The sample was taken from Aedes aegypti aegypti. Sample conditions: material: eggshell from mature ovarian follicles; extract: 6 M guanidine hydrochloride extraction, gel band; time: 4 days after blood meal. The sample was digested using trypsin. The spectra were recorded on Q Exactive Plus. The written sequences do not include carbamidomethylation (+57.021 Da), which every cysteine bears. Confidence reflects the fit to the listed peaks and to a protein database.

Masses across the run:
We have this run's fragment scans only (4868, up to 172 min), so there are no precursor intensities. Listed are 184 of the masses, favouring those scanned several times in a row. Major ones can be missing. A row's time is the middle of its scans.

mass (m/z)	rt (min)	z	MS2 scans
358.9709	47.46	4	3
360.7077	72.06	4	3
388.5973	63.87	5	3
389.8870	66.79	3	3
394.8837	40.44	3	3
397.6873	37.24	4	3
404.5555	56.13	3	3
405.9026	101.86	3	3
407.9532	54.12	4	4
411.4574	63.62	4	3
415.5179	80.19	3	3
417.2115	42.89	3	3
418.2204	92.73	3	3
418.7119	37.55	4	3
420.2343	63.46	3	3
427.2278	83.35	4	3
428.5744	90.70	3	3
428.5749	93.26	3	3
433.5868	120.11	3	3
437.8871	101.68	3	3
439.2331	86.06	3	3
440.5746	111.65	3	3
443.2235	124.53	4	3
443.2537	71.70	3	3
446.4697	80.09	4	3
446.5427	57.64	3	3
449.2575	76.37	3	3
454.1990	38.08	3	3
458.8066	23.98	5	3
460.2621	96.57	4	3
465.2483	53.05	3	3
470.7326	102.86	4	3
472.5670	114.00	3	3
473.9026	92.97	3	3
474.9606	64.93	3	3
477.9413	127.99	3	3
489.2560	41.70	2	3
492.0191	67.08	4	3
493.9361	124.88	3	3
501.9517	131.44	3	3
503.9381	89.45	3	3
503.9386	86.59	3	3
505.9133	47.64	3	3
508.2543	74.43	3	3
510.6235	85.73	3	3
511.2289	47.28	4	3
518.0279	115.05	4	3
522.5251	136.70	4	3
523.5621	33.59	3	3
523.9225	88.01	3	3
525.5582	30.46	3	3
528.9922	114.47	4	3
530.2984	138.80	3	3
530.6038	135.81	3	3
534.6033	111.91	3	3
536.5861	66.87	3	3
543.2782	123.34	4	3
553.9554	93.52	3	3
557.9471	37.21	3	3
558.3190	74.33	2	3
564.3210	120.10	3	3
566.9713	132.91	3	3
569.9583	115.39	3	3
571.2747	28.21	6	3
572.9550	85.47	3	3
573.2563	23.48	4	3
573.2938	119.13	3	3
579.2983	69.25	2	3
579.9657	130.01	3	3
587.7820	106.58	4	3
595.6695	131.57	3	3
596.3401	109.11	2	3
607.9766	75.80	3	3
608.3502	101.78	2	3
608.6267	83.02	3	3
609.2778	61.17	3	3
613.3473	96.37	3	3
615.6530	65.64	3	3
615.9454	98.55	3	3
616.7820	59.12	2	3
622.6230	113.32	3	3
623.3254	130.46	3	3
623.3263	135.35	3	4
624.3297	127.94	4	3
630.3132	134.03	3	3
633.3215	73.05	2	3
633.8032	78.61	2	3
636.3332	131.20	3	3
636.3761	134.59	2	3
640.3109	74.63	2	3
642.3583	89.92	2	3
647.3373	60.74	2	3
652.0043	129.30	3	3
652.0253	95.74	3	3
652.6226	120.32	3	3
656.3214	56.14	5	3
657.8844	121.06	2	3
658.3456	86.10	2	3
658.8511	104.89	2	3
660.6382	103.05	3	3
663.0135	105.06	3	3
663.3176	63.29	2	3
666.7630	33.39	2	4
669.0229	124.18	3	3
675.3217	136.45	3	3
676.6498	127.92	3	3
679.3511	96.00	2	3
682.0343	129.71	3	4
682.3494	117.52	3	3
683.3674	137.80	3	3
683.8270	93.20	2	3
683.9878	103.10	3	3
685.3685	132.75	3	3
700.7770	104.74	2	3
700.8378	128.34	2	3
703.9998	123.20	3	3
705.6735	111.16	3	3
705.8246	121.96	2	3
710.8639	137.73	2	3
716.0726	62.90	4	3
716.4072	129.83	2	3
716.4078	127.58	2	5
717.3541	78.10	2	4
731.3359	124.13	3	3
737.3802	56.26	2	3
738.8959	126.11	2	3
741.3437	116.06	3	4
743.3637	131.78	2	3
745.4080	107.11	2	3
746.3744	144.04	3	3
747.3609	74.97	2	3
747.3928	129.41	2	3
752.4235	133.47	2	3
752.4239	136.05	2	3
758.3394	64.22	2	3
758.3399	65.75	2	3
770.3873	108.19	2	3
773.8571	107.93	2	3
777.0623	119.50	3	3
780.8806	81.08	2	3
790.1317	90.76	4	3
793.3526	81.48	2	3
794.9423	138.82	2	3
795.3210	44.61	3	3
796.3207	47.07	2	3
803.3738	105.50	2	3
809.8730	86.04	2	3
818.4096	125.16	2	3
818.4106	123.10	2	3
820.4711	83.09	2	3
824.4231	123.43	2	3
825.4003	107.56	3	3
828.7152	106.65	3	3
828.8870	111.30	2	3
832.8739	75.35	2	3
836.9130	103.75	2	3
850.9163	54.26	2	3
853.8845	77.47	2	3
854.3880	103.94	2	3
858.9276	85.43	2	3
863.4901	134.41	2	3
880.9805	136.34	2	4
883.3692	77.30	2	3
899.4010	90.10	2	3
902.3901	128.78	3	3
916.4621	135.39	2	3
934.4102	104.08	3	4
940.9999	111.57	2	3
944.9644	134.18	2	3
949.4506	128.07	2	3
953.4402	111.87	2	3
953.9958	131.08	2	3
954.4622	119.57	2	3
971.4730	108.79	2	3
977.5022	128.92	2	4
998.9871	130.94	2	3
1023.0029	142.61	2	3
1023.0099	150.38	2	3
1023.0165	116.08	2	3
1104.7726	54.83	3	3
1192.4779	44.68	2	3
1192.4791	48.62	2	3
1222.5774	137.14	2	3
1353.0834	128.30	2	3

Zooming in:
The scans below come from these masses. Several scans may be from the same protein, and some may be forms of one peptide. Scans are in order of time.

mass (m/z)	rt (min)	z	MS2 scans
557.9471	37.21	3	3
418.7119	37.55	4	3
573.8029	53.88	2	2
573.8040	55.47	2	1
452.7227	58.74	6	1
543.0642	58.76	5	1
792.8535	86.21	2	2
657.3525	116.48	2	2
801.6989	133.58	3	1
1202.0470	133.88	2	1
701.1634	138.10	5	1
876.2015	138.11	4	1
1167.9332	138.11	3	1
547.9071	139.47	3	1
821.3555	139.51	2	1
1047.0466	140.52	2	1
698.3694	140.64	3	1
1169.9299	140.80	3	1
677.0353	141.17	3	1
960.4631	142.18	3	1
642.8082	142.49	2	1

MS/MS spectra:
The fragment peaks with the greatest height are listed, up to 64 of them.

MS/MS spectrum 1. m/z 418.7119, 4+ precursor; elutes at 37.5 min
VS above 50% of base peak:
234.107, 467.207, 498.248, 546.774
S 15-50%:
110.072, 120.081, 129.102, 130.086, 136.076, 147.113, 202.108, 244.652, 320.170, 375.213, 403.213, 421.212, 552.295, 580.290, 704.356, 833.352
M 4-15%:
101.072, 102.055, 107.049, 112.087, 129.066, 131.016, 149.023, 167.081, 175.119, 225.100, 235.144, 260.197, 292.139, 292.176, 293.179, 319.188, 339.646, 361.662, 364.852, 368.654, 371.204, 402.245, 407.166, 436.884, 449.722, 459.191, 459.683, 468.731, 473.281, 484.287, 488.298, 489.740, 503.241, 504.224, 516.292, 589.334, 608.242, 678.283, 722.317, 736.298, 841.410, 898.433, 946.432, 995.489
Matched peaks:
147.113 y1
260.197 y2
589.334 y5
704.356 y6
841.410 y7
421.212 y7^2+
898.433 y8
449.722 y8^2+
995.489 y9
498.248 y9^2+
546.774 y10^2+
364.852 y10^3+
320.170 b2
467.207 b3
234.107 b3^2+
580.290 b4
129.102 y1-18
130.086 y1-17
484.287 y4-18
489.740 y9-17^2+
225.100 b3-18^2+
516.292 b4-64
292.176 a2
552.295 a4
292.139 int(PGH)
407.166 int(PGHD)
504.224 int(PPGHD)
608.242 int(PGHDSN)
101.072 Q immonium
110.072 H immonium
112.087 R-17 immonium
136.076 Y immonium
Peptide call: RYM(ox)LPPGHDSNQIK
ID confidence: near certain, 99%
Other contenders: n/a
From: AAEL013338-PA (AaeL_AAEL013338, A0A1S4FYR5)

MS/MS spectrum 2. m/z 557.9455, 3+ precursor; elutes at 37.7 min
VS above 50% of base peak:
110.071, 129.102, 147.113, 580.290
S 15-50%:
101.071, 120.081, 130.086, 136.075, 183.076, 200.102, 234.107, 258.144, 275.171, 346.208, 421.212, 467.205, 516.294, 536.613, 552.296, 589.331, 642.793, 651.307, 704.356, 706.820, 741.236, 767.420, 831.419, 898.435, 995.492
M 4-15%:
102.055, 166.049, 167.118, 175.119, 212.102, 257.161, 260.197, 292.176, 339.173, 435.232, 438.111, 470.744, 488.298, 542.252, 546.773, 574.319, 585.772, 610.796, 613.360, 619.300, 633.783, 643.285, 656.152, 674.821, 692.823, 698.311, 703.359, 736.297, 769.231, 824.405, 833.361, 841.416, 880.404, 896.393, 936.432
The same neutral mass as scan 1, in a different charge state and at about the same time. The peaks in common include scan 1's y2, y5, y6, y7, y7^2+, y8, y9 and y10^2+.
Matched peaks:
147.113 y1
260.197 y2
589.331 y5
704.356 y6
841.416 y7
421.212 y7^2+
898.435 y8
995.492 y9
546.773 y10^2+
467.205 b3
234.107 b3^2+
580.290 b4
339.173 b5^2+
831.419 b7
542.252 b9^2+
585.772 b10^2+
642.793 b11^2+
706.820 b12^2+
129.102 y1-18
130.086 y1-17
516.294 b4-64
767.420 b7-64
633.783 b11-18^2+
698.311 b12-17^2+
292.176 a2
552.296 a4
536.613 parent-64^3+
101.071 Q immonium
110.071 H immonium
136.075 Y immonium
Peptide call: RYM(ox)LPPGHDSNQIK
ID confidence: near certain, 99%
Other contenders: n/a
From: AAEL013338-PA (AaeL_AAEL013338, A0A1S4FYR5)

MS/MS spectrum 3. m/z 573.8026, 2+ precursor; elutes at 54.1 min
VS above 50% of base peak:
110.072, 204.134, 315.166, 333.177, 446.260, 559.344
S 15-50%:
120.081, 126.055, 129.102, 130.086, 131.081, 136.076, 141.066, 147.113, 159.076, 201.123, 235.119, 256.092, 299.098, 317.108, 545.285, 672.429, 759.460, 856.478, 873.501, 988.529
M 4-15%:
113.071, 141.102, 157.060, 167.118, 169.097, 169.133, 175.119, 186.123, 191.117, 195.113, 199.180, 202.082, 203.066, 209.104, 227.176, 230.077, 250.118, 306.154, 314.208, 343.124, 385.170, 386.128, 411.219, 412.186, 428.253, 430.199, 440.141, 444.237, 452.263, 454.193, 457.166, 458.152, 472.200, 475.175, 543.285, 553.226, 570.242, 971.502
Matched peaks:
147.113 y1
204.134 y2
333.177 y3
446.260 y4
559.344 y5
672.429 y6
759.460 y7
873.501 y8
988.529 y9
159.076 b2
475.175 b5
129.102 y1-18
130.086 y1-17
186.123 y2-18
315.166 y3-18
428.253 y4-18
856.478 y8-17
971.502 y9-17
141.066 b2-18
256.092 b3-18
457.166 b5-18
458.152 b5-17
131.081 a2
199.180 int(II-28)
201.123 int(SI)
202.082 int(NS)
203.066 int(SD)
227.176 int(II)
230.077 int(DN)
299.098 int(SDN-18)
314.208 int(SII)
317.108 int(SDN)
Peptide call: ASDNSIIIEGK
ID confidence: near certain, 99%
Other contenders: n/a
From: AAEL013338-PA (AaeL_AAEL013338, A0A1S4FYR5)

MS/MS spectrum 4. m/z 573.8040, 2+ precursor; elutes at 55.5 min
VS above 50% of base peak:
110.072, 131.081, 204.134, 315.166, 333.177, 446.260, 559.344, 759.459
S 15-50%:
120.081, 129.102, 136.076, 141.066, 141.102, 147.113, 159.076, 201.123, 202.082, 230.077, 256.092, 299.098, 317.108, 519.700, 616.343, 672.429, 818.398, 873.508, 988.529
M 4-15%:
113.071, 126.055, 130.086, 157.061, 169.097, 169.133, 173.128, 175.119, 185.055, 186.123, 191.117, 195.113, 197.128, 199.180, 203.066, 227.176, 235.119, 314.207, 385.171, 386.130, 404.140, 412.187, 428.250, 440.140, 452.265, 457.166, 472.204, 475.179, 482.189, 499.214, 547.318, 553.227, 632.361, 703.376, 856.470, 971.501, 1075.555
Same precursor as scan 3. Recurring here: scan 3's y2, y3, y4, y5, y6, y7, y8 and y9.
Matched peaks:
147.113 y1
204.134 y2
333.177 y3
446.260 y4
559.344 y5
672.429 y6
759.459 y7
873.508 y8
988.529 y9
1075.555 y10
159.076 b2
475.179 b5
129.102 y1-18
130.086 y1-17
186.123 y2-18
315.166 y3-18
428.250 y4-18
856.470 y8-17
971.501 y9-17
141.066 b2-18
256.092 b3-18
457.166 b5-18
131.081 a2
173.128 int(SI-28)
185.055 int(SD-18)
199.180 int(II-28)
201.123 int(SI)
202.082 int(NS)
203.066 int(SD)
227.176 int(II)
230.077 int(DN)
299.098 int(SDN-18)
314.207 int(SII)
317.108 int(SDN)
404.140 int(SDNS)
Peptide call: ASDNSIIIEGK
ID confidence: near certain, 99%
Other contenders: n/a
From: AAEL013338-PA (AaeL_AAEL013338, A0A1S4FYR5)

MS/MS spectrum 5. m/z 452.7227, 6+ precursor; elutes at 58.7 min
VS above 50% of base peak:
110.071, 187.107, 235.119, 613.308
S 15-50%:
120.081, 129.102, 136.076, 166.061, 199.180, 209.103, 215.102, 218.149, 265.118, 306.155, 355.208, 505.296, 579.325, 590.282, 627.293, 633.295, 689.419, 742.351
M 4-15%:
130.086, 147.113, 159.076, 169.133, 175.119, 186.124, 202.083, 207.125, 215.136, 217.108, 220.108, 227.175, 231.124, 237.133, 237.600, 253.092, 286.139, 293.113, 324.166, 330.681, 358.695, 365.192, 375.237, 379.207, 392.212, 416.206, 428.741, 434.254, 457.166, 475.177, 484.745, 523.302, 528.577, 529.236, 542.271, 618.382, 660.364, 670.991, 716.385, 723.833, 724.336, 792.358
Matched peaks:
175.119 y1
375.237 y3
579.325 y5
716.385 y6
358.695 y6^2+
416.206 y7^2+
723.833 y12^2+
792.358 y13^2+
528.577 y13^3+
590.282 y15^3+
633.295 y16^3+
670.991 y17^3+
159.076 b2
475.177 b5
529.236 y9-17^2+
457.166 b5-18
110.071 H immonium
120.081 F immonium
724.336 y12^2+ isotope
Peptide call: ASDNSIIIEGKHDEKQDDHGFISR
ID confidence: near certain, 99%
Other contenders: n/a
From: AAEL013338-PA (AaeL_AAEL013338, A0A1S4FYR5)

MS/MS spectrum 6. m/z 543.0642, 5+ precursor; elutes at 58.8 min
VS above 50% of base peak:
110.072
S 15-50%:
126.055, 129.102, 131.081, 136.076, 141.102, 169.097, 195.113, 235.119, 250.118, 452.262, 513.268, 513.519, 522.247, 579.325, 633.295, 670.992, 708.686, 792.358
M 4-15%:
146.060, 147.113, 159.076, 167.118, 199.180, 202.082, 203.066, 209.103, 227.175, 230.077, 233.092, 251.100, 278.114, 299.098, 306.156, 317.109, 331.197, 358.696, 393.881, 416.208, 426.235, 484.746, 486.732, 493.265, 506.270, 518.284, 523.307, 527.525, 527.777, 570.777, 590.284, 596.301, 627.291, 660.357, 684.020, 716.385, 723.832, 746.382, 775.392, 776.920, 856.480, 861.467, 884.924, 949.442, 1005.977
Same neutral mass as scan 5, at another charge and at about the same time. Recurring here: that scan's y6, y6^2+, y7^2+, y12^2+, y13^2+, y15^3+, y16^3+ and y17^3+.
Matched peaks:
579.325 y5
716.385 y6
358.696 y6^2+
416.208 y7^2+
723.832 y12^2+
792.358 y13^2+
884.924 y15^2+
590.284 y15^3+
949.442 y16^2+
633.295 y16^3+
1005.977 y17^2+
670.992 y17^3+
708.686 y18^3+
746.382 y19^3+
775.392 y20^3+
159.076 b2
131.081 a2
299.098 int(SDN-18)
317.109 int(SDN)
110.072 H immonium
Peptide call: ASDNSIIIEGKHDEKQDDHGFISR
ID confidence: near certain, 99%
Other contenders: n/a
From: AAEL013338-PA (AaeL_AAEL013338, A0A1S4FYR5)

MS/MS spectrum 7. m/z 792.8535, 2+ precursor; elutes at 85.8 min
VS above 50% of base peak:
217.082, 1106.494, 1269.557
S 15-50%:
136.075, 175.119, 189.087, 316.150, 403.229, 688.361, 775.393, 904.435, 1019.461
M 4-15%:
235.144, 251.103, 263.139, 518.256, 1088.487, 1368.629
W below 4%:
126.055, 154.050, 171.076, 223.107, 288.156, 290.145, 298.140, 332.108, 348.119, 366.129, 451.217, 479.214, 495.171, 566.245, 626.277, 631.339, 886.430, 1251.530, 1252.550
Matched peaks:
175.119 y1
290.145 y2
403.229 y3
518.256 y4
631.339 y5
688.361 y6
775.393 y7
904.435 y8
1019.461 y9
1106.494 y10
1269.557 y11
1368.629 y12
217.082 b2
316.150 b3
479.214 b4
566.245 b5
886.430 y8-18
1088.487 y10-18
626.277 y11-18^2+
298.140 b3-18
189.087 a2
288.156 a3
451.217 a4
223.107 int(YS-28)
235.144 int(VY-28)
251.103 int(YS)
263.139 int(VY)
332.108 int(SDE)
348.119 int(YSD-18)
366.129 int(YSD)
495.171 int(YSDE)
136.075 Y immonium
Peptide call: SEVYSDESGLDLDR
ID confidence: near certain, 99%
Other contenders: n/a
From: AAEL014431-PA (AaeL_AAEL014431, Q16GC1)

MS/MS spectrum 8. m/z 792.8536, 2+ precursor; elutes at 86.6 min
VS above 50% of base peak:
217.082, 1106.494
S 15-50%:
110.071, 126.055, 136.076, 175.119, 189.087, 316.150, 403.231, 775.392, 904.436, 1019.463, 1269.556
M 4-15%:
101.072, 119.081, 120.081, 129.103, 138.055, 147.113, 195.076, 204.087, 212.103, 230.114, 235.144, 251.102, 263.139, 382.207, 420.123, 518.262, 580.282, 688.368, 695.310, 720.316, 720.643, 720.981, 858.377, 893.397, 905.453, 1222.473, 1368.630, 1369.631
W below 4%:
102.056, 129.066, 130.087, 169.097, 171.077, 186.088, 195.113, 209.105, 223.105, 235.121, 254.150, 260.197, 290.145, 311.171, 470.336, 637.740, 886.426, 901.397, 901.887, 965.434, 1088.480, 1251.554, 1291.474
Same precursor as scan 7. Recurring here: scan 7's y4, y6, y7, y8, y9, y10, y11 and y12.
Matched peaks:
175.119 y1
290.145 y2
403.231 y3
518.262 y4
688.368 y6
775.392 y7
904.436 y8
1019.463 y9
1106.494 y10
1269.556 y11
1368.630 y12
217.082 b2
316.150 b3
886.426 y8-18
1088.480 y10-18
1251.554 y11-18
189.087 a2
223.105 int(YS-28)
235.144 int(VY-28)
251.102 int(YS)
263.139 int(VY)
102.056 E immonium
136.076 Y immonium
1369.631 y12 isotope
Peptide call: SEVYSDESGLDLDR
ID confidence: near certain, 99%
Other contenders: n/a
From: AAEL014431-PA (AaeL_AAEL014431, Q16GC1)

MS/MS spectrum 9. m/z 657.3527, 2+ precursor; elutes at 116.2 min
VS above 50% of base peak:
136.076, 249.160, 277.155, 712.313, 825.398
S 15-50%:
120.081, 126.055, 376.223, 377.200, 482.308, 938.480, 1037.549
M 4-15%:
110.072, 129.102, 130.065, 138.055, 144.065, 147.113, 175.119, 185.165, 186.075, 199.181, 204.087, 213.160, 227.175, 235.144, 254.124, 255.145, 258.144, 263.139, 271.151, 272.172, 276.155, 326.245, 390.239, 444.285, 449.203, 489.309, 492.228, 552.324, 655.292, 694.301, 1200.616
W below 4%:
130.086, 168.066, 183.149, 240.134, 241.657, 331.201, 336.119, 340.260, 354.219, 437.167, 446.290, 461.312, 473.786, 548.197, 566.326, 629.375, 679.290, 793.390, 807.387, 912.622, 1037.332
Matched peaks:
147.113 y1
276.155 y2
377.200 y3
492.228 y4
655.292 y5
712.313 y6
825.398 y7
938.480 y8
1037.549 y9
1200.616 y10
277.155 b2
376.223 b3
489.309 b4
129.102 y1-18
130.086 y1-17
258.144 y2-18
694.301 y6-18
807.387 y7-18
249.160 a2
461.312 a4
185.165 int(VL-28)
199.181 int(LL-28)
213.160 int(VL)
227.175 int(LL)
235.144 int(YV-28)
263.139 int(YV)
326.245 int(VLL)
336.119 int(GYD)
437.167 int(GYDT)
449.203 int(LGYD)
136.076 Y immonium
Peptide call: LYVLLGYDTEK
ID confidence: near certain, 99%
Other contenders: n/a
From: AAEL014431-PA (AaeL_AAEL014431, Q16GC1)

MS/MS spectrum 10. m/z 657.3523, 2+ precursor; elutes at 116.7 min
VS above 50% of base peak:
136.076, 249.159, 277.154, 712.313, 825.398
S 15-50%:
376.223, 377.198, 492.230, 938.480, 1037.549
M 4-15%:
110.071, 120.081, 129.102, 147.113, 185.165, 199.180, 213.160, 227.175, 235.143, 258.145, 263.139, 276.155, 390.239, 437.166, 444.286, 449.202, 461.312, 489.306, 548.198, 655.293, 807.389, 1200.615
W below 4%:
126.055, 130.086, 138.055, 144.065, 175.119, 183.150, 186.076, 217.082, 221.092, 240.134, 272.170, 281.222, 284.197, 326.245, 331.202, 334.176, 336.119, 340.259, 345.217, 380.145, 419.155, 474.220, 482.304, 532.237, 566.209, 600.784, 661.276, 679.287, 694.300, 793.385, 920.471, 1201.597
The same precursor as scan 9. Recurring here: scan 9's y3, y4, y5, y6, y7, y8, y9 and y10.
Matched peaks:
147.113 y1
276.155 y2
377.198 y3
492.230 y4
655.293 y5
712.313 y6
825.398 y7
938.480 y8
1037.549 y9
1200.615 y10
277.154 b2
376.223 b3
489.306 b4
129.102 y1-18
130.086 y1-17
258.145 y2-18
474.220 y4-18
694.300 y6-18
807.389 y7-18
920.471 y8-18
249.159 a2
461.312 a4
185.165 int(VL-28)
199.180 int(LL-28)
213.160 int(VL)
217.082 int(DT)
221.092 int(GY)
227.175 int(LL)
235.143 int(YV-28)
263.139 int(YV)
284.197 int(LLG)
326.245 int(VLL)
334.176 int(LGY)
336.119 int(GYD)
380.145 int(YDT)
437.166 int(GYDT)
449.202 int(LGYD)
136.076 Y immonium
Peptide call: LYVLLGYDTEK
ID confidence: near certain, 99%
Other contenders: n/a
From: AAEL014431-PA (AaeL_AAEL014431, Q16GC1)

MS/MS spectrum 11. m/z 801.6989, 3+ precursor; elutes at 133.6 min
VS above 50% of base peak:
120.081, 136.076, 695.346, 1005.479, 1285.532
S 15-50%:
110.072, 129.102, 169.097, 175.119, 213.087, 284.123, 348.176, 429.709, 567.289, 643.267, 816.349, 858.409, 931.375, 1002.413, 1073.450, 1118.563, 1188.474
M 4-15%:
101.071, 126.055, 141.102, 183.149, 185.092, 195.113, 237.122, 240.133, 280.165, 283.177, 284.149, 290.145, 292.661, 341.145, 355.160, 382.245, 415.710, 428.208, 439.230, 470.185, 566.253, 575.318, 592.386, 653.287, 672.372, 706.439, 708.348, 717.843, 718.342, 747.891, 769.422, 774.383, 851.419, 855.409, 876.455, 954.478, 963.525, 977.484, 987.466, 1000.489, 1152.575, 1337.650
Matched peaks:
175.119 y1
290.145 y2
566.253 y4
653.287 y5
816.349 y6
931.375 y7
1002.413 y8
1073.450 y9
1188.474 y10
1285.532 y11
643.267 y11^2+
439.230 b4
567.289 b5
284.149 b5^2+
695.346 b6
348.176 b6^2+
858.409 b7
429.709 b7^2+
1005.479 b8
1118.563 b9
987.466 b8-18
977.484 a8
185.092 int(PD-28)
213.087 int(PD)
284.123 int(PDA)
355.160 int(PDAA)
470.185 int(PDAAD)
101.071 Q immonium
110.072 H immonium
120.081 F immonium
136.076 Y immonium
Peptide call: HSTIQQYFIPDAADYSFEDR
ID confidence: near certain, 99%
Other contenders: n/a
From: AAEL014431-PA (AaeL_AAEL014431, Q16GC1)
Probably co-isolated: NRFPPNEVLGQFELTDESAIK, charge 3, m/z 802.08; its peaks: b7 855.409, b8 954.478, y10 1152.575, y12 1337.650

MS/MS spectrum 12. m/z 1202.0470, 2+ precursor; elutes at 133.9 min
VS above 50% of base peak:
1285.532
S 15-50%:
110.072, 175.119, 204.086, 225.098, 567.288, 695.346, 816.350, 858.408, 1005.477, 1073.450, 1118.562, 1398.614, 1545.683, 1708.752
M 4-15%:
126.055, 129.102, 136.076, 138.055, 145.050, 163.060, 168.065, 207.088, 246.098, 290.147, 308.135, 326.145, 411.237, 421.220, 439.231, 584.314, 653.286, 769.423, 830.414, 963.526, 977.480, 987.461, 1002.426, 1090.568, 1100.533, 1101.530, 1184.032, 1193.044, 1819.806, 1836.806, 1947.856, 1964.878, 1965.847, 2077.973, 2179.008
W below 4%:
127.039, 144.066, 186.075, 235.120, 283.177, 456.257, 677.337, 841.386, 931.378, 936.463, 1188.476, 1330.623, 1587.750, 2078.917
Same neutral mass as scan 11, in a different charge state and at about the same time. Shared peaks include that scan's y2, y5, y6, y7, y8, y9, y10 and y11.
Matched peaks:
175.119 y1
290.147 y2
653.286 y5
816.350 y6
931.378 y7
1002.426 y8
1073.450 y9
1188.476 y10
1285.532 y11
1398.614 y12
1545.683 y13
1708.752 y14
1836.806 y15
1964.878 y16
2077.973 y17
2179.008 y18
225.098 b2
326.145 b3
439.231 b4
567.288 b5
695.346 b6
858.408 b7
1005.477 b8
1118.562 b9
1330.623 b11
1587.750 b14
1947.856 y16-17
207.088 b2-18
308.135 b3-18
421.220 b4-18
677.337 b6-18
841.386 b7-17
987.461 b8-18
1101.530 b9-17
1819.806 b16-18
411.237 a4
830.414 a7
977.480 a8
1090.568 a9
1193.044 parent-18^2+
110.072 H immonium
136.076 Y immonium
Peptide call: HSTIQQYFIPDAADYSFEDR
ID confidence: near certain, 99%
Other contenders: n/a
From: AAEL014431-PA (AaeL_AAEL014431, Q16GC1)

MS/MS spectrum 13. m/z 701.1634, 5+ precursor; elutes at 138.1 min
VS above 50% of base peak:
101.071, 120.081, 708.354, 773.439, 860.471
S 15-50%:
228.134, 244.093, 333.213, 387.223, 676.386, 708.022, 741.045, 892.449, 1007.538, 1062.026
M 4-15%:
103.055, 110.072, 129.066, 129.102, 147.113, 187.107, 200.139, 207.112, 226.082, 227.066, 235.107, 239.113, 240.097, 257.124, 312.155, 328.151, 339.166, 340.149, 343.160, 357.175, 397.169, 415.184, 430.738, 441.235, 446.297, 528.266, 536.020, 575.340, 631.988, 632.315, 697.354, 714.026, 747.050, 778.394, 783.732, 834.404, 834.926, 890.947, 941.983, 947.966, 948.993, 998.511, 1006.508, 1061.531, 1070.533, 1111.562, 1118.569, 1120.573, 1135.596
Matched peaks:
147.113 y1
333.213 y3
446.297 y4
575.340 y5
676.386 y6
773.439 y7
387.223 y7^2+
860.471 y8
430.738 y8^2+
1007.538 y9
1135.596 y10
244.093 b2
357.175 b3
1070.533 b19^2+
714.026 b19^3+
747.050 b20^3+
129.102 y1-18
1118.569 y10-17
226.082 b2-18
227.066 b2-17
339.166 b3-18
340.149 b3-17
397.169 b4-17
697.354 b7-18
834.404 b8-18
890.947 b16-17^2+
947.966 b17-17^2+
1061.531 b19-18^2+
1062.026 b19-17^2+
1111.562 b20-17^2+
101.071 a1
187.107 int(SV)
200.139 int(IN-28)
207.112 int(FS-28)
228.134 int(IN)
235.107 int(FS)
257.124 int(QQ)
328.151 int(PTE)
343.160 int(NLD)
415.184 int(SPTE)
441.235 int(PTEI)
528.266 int(PTEIS)
110.072 H immonium
120.081 F immonium
Peptide call: QDIGSTIHADKDKFQINLDVQQFSPTEISVK
ID confidence: very likely, 90%
Other contenders: n/a
From: AAEL013338-PA (AaeL_AAEL013338, A0A1S4FYR5)

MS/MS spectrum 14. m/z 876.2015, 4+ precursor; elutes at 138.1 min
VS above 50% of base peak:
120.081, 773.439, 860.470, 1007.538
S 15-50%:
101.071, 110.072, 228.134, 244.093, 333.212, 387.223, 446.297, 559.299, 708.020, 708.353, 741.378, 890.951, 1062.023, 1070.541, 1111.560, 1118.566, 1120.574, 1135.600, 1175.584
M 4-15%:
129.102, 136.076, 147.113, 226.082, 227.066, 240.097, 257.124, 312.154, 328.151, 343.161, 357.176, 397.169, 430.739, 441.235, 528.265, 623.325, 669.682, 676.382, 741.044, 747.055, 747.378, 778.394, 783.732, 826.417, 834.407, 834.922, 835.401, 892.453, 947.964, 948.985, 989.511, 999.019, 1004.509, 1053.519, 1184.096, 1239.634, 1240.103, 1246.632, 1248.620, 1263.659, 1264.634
The same neutral mass as scan 13, in a different charge state and at about the same time. Recurring here: that scan's y4, y6, y7, y7^2+, y8, y8^2+, y9 and y10.
Matched peaks:
147.113 y1
333.212 y3
446.297 y4
676.382 y6
773.439 y7
387.223 y7^2+
860.470 y8
430.739 y8^2+
1007.538 y9
1135.600 y10
1263.659 y11
244.093 b2
357.176 b3
1070.541 b19^2+
747.055 b20^3+
1184.096 b21^2+
129.102 y1-18
1118.566 y10-17
559.299 y10-18^2+
1246.632 y11-17
623.325 y11-18^2+
226.082 b2-18
227.066 b2-17
397.169 b4-17
834.407 b8-18
835.401 b8-17
890.951 b16-17^2+
947.964 b17-17^2+
1004.509 b18-17^2+
1062.023 b19-17^2+
1111.560 b20-17^2+
1175.584 b21-17^2+
101.071 a1
228.134 int(IN)
257.124 int(QQ)
328.151 int(PTE)
343.161 int(NLD)
441.235 int(PTEI)
528.265 int(PTEIS)
110.072 H immonium
120.081 F immonium
Peptide call: QDIGSTIHADKDKFQINLDVQQFSPTEISVK
ID confidence: very likely, 90%
Other contenders: n/a
From: AAEL013338-PA (AaeL_AAEL013338, A0A1S4FYR5)

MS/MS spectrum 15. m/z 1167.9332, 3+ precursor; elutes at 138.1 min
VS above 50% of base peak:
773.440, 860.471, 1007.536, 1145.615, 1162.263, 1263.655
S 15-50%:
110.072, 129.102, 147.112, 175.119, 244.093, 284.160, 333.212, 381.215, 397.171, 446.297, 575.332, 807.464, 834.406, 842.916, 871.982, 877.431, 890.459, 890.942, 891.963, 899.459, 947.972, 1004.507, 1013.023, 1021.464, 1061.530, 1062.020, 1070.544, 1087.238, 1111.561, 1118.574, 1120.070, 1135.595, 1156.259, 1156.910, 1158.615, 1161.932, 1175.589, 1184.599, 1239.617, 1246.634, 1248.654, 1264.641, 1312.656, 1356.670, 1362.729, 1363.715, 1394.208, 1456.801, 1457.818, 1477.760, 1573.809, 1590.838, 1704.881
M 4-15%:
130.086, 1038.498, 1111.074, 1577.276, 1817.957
Same neutral mass as scan 14, in a different charge state and at about the same time. The peaks in common include scan 14's y1, y3, y4, y7, y8, y9, y10 and y11.
Matched peaks:
147.112 y1
333.212 y3
446.297 y4
575.332 y5
773.440 y7
860.471 y8
1007.536 y9
1135.595 y10
1263.655 y11
1362.729 y12
1477.760 y13
1590.838 y14
1704.881 y15
1817.957 y16
1394.208 y24^2+
244.093 b2
1038.498 b10
842.916 b15^2+
899.459 b16^2+
1013.023 b18^2+
1070.544 b19^2+
1120.070 b20^2+
129.102 y1-18
130.086 y1-17
1118.574 y10-17
1246.634 y11-17
1573.809 y14-17
397.171 b4-17
834.406 b8-18
1021.464 b10-17
890.459 b16-18^2+
890.942 b16-17^2+
947.972 b17-17^2+
1004.507 b18-17^2+
1061.530 b19-18^2+
1062.020 b19-17^2+
1111.074 b20-18^2+
1111.561 b20-17^2+
1175.589 b21-17^2+
1239.617 b22-17^2+
1312.656 b23-18^2+
1356.670 b24-17^2+
1161.932 parent-18^3+
1162.263 parent-17^3+
110.072 H immonium
Peptide call: QDIGSTIHADKDKFQINLDVQQFSPTEISVK
ID confidence: near certain, 99%
Other contenders: n/a
From: AAEL013338-PA (AaeL_AAEL013338, A0A1S4FYR5)

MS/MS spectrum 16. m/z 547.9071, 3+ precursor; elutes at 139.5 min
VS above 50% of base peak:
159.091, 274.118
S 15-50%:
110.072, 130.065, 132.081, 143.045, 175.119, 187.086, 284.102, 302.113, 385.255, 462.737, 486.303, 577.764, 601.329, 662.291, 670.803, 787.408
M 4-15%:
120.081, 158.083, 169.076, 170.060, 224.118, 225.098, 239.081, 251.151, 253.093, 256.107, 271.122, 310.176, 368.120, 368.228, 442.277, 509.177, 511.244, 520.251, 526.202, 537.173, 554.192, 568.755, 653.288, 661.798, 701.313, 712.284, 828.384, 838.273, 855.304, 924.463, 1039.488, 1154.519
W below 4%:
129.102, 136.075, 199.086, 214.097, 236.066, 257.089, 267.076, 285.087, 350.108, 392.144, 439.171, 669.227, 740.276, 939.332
Matched peaks:
175.119 y1
385.255 y3
486.303 y4
601.329 y5
787.408 y6
924.463 y7
462.737 y7^2+
1039.488 y8
520.251 y8^2+
1154.519 y9
577.764 y9^2+
670.803 y10^2+
302.113 b2
855.304 b6
368.228 y3-17
511.244 y8-18^2+
568.755 y9-18^2+
661.798 y10-18^2+
662.291 y10-17^2+
284.102 b2-18
274.118 a2
225.098 int(DH-28)
253.093 int(DH)
368.120 int(DDH)
439.171 int(DHW)
110.072 H immonium
159.091 W immonium
Peptide call: DWWDDHWDTPLR
ID confidence: near certain, 98%
Other contenders: n/a
From: AAEL013338-PA (AaeL_AAEL013338, A0A1S4FYR5)

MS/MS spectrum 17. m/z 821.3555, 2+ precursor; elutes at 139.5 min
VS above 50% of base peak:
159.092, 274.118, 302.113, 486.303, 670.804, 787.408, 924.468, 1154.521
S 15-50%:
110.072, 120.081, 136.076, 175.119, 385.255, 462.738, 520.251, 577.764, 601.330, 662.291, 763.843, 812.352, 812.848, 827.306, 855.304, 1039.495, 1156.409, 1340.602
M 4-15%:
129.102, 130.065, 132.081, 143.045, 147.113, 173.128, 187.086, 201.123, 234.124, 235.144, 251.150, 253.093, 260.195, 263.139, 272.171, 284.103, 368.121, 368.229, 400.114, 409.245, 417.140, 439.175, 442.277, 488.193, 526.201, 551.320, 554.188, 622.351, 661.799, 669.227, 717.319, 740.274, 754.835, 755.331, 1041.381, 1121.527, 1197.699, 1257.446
Same neutral mass as scan 16, in a different charge state and at about the same time. Recurring here: scan 16's y6, y7, y7^2+, y8, y8^2+, y9, y9^2+ and y10^2+.
Matched peaks:
175.119 y1
385.255 y3
486.303 y4
601.330 y5
787.408 y6
924.468 y7
462.738 y7^2+
1039.495 y8
520.251 y8^2+
1154.521 y9
577.764 y9^2+
1340.602 y10
670.804 y10^2+
763.843 y11^2+
302.113 b2
488.193 b3
855.304 b6
1041.381 b7
1156.409 b8
368.229 y3-17
661.799 y10-18^2+
662.291 y10-17^2+
754.835 y11-18^2+
755.331 y11-17^2+
284.103 b2-18
274.118 a2
827.306 a6
812.352 parent-18^2+
812.848 parent-17^2+
253.093 int(DH)
368.121 int(DDH)
417.140 int(WDD)
439.175 int(DHW)
110.072 H immonium
159.092 W immonium
Peptide call: DWWDDHWDTPLR
ID confidence: near certain, 99%
Other contenders: n/a
From: AAEL013338-PA (AaeL_AAEL013338, A0A1S4FYR5)

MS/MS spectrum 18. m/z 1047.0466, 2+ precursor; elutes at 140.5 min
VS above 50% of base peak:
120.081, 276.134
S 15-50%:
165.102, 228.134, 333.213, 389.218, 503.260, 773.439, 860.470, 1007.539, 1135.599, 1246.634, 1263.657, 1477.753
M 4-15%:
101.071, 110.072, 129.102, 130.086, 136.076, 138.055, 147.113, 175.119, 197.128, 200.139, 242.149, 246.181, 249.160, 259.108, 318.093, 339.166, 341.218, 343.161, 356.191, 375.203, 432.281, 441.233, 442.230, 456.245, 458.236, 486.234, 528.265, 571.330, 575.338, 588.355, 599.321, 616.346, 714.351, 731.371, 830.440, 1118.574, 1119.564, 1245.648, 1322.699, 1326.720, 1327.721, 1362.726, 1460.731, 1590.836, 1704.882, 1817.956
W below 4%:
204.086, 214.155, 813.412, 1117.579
Compared with scan 14, this peptide measures about 1408.70 Da lighter. The peaks in common include scan 14's y1, y3, y7, y8, y9, y10 and y11.
Matched peaks:
147.113 y1
246.181 y2
333.213 y3
575.338 y5
773.439 y7
860.470 y8
1007.539 y9
1135.599 y10
1263.657 y11
1362.726 y12
1477.753 y13
1590.836 y14
1704.882 y15
1817.956 y16
276.134 b2
389.218 b3
503.260 b4
616.346 b5
731.371 b6
830.440 b7
129.102 y1-18
130.086 y1-17
1117.579 y10-18
1118.574 y10-17
1245.648 y11-18
1246.634 y11-17
1460.731 y13-17
259.108 b2-17
486.234 b4-17
599.321 b5-17
714.351 b6-17
813.412 b7-17
200.139 int(IN-28)
214.155 int(QI-28)
228.134 int(IN)
242.149 int(QI)
341.218 int(INL)
343.161 int(NLD)
356.191 int(QIN)
441.233 int(PTEI)
442.230 int(NLDV)
456.245 int(INLD)
528.265 int(PTEIS)
101.071 Q immonium
120.081 F immonium
Peptide call: FQINLDVQQFSPTEISVK
ID confidence: near certain, 99%
Other contenders: n/a
From: AAEL013338-PA (AaeL_AAEL013338, A0A1S4FYR5)

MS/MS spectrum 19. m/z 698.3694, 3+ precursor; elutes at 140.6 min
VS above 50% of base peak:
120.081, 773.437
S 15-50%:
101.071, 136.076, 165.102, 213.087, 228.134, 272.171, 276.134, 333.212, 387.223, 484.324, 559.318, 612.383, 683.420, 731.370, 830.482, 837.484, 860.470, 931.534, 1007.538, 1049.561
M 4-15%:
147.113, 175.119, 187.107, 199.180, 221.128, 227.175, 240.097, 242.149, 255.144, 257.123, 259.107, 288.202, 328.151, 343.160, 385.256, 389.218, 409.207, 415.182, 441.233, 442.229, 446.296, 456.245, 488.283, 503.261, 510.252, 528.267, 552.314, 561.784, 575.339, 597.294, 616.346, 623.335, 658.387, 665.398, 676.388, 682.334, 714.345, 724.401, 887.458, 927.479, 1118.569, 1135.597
Same neutral mass as scan 18, at another charge and at about the same time. Recurring here: that scan's b6, y1, y3, y5, y7, y8, y9 and y10.
Matched peaks:
147.113 y1
333.212 y3
446.296 y4
575.339 y5
676.388 y6
773.437 y7
387.223 y7^2+
860.470 y8
1007.538 y9
1135.597 y10
276.134 b2
389.218 b3
503.261 b4
616.346 b5
731.370 b6
1118.569 y10-17
259.107 b2-17
714.345 b6-17
187.107 int(SV)
228.134 int(IN)
242.149 int(QI)
257.123 int(QQ)
328.151 int(PTE)
343.160 int(NLD)
415.182 int(SPTE)
441.233 int(PTEI)
442.229 int(NLDV)
456.245 int(INLD)
528.267 int(PTEIS)
101.071 Q immonium
120.081 F immonium
Peptide call: FQINLDVQQFSPTEISVK
ID confidence: near certain, 99%
Other contenders: n/a
From: AAEL013338-PA (AaeL_AAEL013338, A0A1S4FYR5)
Probably co-isolated: IPVQNITAPDITFAQVIPR, charge 3, m/z 698.40; its peaks: y1 175.119, y2 272.171, y3 385.256, y4 484.324, b5 552.314, y5 612.383, b6 665.398, y6 683.420, y7 830.482, b8 837.484, y8 931.534, b10 1049.561

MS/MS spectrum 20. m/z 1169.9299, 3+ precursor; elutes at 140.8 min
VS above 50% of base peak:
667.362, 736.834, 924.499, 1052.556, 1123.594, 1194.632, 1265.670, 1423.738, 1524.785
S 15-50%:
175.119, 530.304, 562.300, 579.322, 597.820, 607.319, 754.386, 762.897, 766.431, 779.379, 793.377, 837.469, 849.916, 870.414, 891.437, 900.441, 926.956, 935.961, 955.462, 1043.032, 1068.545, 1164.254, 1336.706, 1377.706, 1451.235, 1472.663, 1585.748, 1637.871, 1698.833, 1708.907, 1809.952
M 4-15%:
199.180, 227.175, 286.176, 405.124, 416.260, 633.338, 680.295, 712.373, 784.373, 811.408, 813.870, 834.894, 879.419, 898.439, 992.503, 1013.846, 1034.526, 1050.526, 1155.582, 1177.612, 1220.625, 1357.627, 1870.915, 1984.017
Matched peaks:
175.119 y1
416.260 y3
530.304 y4
667.362 y5
766.431 y6
837.469 y7
924.499 y8
1052.556 y9
1123.594 y10
562.300 y10^2+
1194.632 y11
597.820 y11^2+
1265.670 y12
633.338 y12^2+
1336.706 y13
1423.738 y14
712.373 y14^2+
1524.785 y15
762.897 y15^2+
1637.871 y16
1708.907 y17
1809.952 y18
1220.625 y24^2+
1377.706 y28^2+
1451.235 y29^2+
227.175 b2
607.319 b5
754.386 b6
811.408 b7
898.439 b8
955.462 b9
1068.545 b10
1155.582 b11
1357.627 b13
1472.663 b14
736.834 b14^2+
1585.748 b15
793.377 b15^2+
1698.833 b16
849.916 b16^2+
900.441 b17^2+
1870.915 b18
935.961 b18^2+
992.503 b19^2+
1043.032 b20^2+
1177.612 y11-17
1050.526 b10-18
784.373 b15-18^2+
891.437 b17-18^2+
926.956 b18-18^2+
199.180 a2
579.322 a5
1164.254 parent-17^3+
286.176 int(LTA)
405.124 int(SSDD)
Peptide call: ILDQHFGSGISSDDLLTAITSAAAAQSAVHNQLR
ID confidence: near certain, 99%
Other contenders: n/a
From: AAEL013338-PA (AaeL_AAEL013338, A0A1S4FYR5)

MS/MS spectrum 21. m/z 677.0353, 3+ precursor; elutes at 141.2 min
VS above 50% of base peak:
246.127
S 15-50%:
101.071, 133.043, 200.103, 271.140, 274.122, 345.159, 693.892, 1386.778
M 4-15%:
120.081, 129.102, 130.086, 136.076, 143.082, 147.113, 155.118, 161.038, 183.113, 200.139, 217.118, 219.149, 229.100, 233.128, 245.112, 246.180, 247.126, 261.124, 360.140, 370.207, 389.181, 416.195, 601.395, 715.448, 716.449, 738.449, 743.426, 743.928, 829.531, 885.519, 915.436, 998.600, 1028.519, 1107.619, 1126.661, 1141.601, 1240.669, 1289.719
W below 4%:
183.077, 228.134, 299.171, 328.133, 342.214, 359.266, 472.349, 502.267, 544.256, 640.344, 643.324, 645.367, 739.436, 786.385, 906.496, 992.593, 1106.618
Matched peaks:
147.113 y1
246.180 y2
359.266 y3
472.349 y4
601.395 y5
738.449 y6
885.519 y7
998.600 y8
1126.661 y9
1289.719 y10
645.367 y10^2+
1386.778 y11
693.892 y11^2+
743.426 y12^2+
274.122 b2
345.159 b3
416.195 b4
544.256 b5
643.324 b6
129.102 y1-18
130.086 y1-17
133.043 a1
246.127 a2
143.082 int(AA)
200.103 int(AQ)
200.139 int(QV-28)
228.134 int(QV)
233.128 int(PY-28)
261.124 int(PY)
271.140 int(AAQ)
299.171 int(AQV)
370.207 int(AAQV)
389.181 int(PYQ)
502.267 int(PYQL)
101.071 Q immonium
120.081 F immonium
136.076 Y immonium
743.928 y12^2+ isotope
Peptide call: CLAAQVPYQLFHELLVK
ID confidence: near certain, 99%
Other contenders: n/a
From: AAEL014431-PA (AaeL_AAEL014431, Q16GC1)

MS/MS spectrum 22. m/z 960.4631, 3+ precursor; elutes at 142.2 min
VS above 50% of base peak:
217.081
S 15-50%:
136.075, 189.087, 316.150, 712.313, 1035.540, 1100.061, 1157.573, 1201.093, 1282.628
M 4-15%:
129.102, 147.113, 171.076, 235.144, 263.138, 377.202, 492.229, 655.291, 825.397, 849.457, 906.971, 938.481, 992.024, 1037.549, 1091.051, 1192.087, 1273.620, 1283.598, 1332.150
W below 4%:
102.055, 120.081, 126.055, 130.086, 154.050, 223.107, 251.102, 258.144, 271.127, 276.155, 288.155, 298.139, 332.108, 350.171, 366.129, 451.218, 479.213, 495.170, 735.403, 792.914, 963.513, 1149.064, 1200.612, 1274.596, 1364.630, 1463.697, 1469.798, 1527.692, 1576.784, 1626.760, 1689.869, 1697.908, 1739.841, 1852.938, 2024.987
Relative to scan 8, the neutral mass is about 1294.67 Da heavier. Recurring here: scan 8's b2 and b3. Shifted by that mass: that scan's y1 to 1469.798 (y12 here), y3 to 1697.908 (y14 here).
Matched peaks:
147.113 y1
276.155 y2
377.202 y3
492.229 y4
655.291 y5
712.313 y6
825.397 y7
938.481 y8
1037.549 y9
1200.612 y10
1469.798 y12
735.403 y12^2+
792.914 y13^2+
1697.908 y14
849.457 y14^2+
906.971 y15^2+
963.513 y16^2+
992.024 y17^2+
1035.540 y18^2+
1100.061 y19^2+
1157.573 y20^2+
1201.093 y21^2+
1282.628 y22^2+
1332.150 y23^2+
217.081 b2
316.150 b3
479.213 b4
129.102 y1-18
130.086 y1-17
258.144 y2-18
1091.051 y19-18^2+
1149.064 y20-17^2+
1192.087 y21-18^2+
1273.620 y22-18^2+
298.139 b3-18
189.087 a2
288.155 a3
451.218 a4
223.107 int(YS-28)
235.144 int(VY-28)
251.102 int(YS)
263.138 int(VY)
332.108 int(SDE)
350.171 int(VYS)
366.129 int(YSD)
495.170 int(YSDE)
102.055 E immonium
136.075 Y immonium
Peptide call: SEVYSDESGLDLDRLYVLLGYDTEK
ID confidence: near certain, 99%
Other contenders: n/a
From: AAEL014431-PA (AaeL_AAEL014431, Q16GC1)

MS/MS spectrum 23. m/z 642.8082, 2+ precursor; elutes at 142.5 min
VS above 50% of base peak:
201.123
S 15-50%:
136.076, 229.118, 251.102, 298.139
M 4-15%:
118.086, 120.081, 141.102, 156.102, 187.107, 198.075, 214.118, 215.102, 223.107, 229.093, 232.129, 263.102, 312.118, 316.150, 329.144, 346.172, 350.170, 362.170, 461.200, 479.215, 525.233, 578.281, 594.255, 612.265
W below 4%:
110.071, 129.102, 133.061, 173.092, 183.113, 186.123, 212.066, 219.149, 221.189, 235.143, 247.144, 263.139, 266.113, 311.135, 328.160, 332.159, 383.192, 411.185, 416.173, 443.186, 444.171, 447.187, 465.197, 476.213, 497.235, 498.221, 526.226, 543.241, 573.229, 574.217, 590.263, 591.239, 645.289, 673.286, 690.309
Matched peaks:
118.086 y1
232.129 y2
346.172 y3
229.118 b2
316.150 b3
479.215 b4
578.281 b5
214.118 y2-18
215.102 y2-17
328.160 y3-18
329.144 y3-17
543.241 y5-17
690.309 y6-17
298.139 b3-18
461.200 b4-18
201.123 a2
219.149 int(VF-28)
223.107 int(SY-28)
229.093 int(NN)
235.143 int(YV-28)
247.144 int(VF)
251.102 int(SY)
263.102 int(FD)
263.139 int(YV)
332.159 int(SYV-18)
350.170 int(SYV)
362.170 int(VFD)
443.186 int(DVNN)
476.213 int(FDVN)
497.235 int(SYVF)
525.233 int(YVFD)
120.081 F immonium
136.076 Y immonium
Peptide call: DISYVFDVNNV
ID confidence: near certain, 99%
Other contenders: n/a
From: AAEL014431-PA (AaeL_AAEL014431, Q16GC1)

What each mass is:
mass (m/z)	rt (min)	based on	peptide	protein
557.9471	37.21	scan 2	RYM(ox)LPPGHDSNQIK	AAEL013338-PA (A0A1S4FYR5)
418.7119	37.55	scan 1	RYM(ox)LPPGHDSNQIK	AAEL013338-PA (A0A1S4FYR5)
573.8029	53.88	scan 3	ASDNSIIIEGK	AAEL013338-PA (A0A1S4FYR5)
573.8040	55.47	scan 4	ASDNSIIIEGK	AAEL013338-PA (A0A1S4FYR5)
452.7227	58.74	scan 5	ASDNSIIIEGKHDEKQDDHGFISR	AAEL013338-PA (A0A1S4FYR5)
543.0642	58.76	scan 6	ASDNSIIIEGKHDEKQDDHGFISR	AAEL013338-PA (A0A1S4FYR5)
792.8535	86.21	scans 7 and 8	SEVYSDESGLDLDR	AAEL014431-PA (Q16GC1)
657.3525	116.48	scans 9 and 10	LYVLLGYDTEK	AAEL014431-PA (Q16GC1)
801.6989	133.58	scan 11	HSTIQQYFIPDAADYSFEDR	AAEL014431-PA (Q16GC1)
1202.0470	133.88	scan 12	HSTIQQYFIPDAADYSFEDR	AAEL014431-PA (Q16GC1)
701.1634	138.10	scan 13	QDIGSTIHADKDKFQINLDVQQFSPTEISVK	AAEL013338-PA (A0A1S4FYR5)
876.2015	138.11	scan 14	QDIGSTIHADKDKFQINLDVQQFSPTEISVK	AAEL013338-PA (A0A1S4FYR5)
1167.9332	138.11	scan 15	QDIGSTIHADKDKFQINLDVQQFSPTEISVK	AAEL013338-PA (A0A1S4FYR5)
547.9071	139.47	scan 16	DWWDDHWDTPLR	AAEL013338-PA (A0A1S4FYR5)
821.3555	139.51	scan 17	DWWDDHWDTPLR	AAEL013338-PA (A0A1S4FYR5)
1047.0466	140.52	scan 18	FQINLDVQQFSPTEISVK	AAEL013338-PA (A0A1S4FYR5)
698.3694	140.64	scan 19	FQINLDVQQFSPTEISVK	AAEL013338-PA (A0A1S4FYR5)
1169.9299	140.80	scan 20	ILDQHFGSGISSDDLLTAITSAAAAQSAVHNQLR	AAEL013338-PA (A0A1S4FYR5)
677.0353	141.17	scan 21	CLAAQVPYQLFHELLVK	AAEL014431-PA (Q16GC1)
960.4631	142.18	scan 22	SEVYSDESGLDLDRLYVLLGYDTEK	AAEL014431-PA (Q16GC1)
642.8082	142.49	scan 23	DISYVFDVNNV	AAEL014431-PA (Q16GC1)

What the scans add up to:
- Scans 1, 2, 3, 4, 5, 6, 13, 14, 15, 16, 17, 18, 19 and 20: 7 peptides of AAEL013338-PA (AaeL_AAEL013338, A0A1S4FYR5). These scans cover residues 10-21, 25-58, 75-129 and 134-147 of its 194 residues.
- Scans 7, 8, 9, 10, 11, 12, 21, 22 and 23: 6 peptides of AAEL014431-PA (AaeL_AAEL014431, Q16GC1). These scans cover residues 78-97, 186-210, 233-249 and 258-268 of its 268 residues.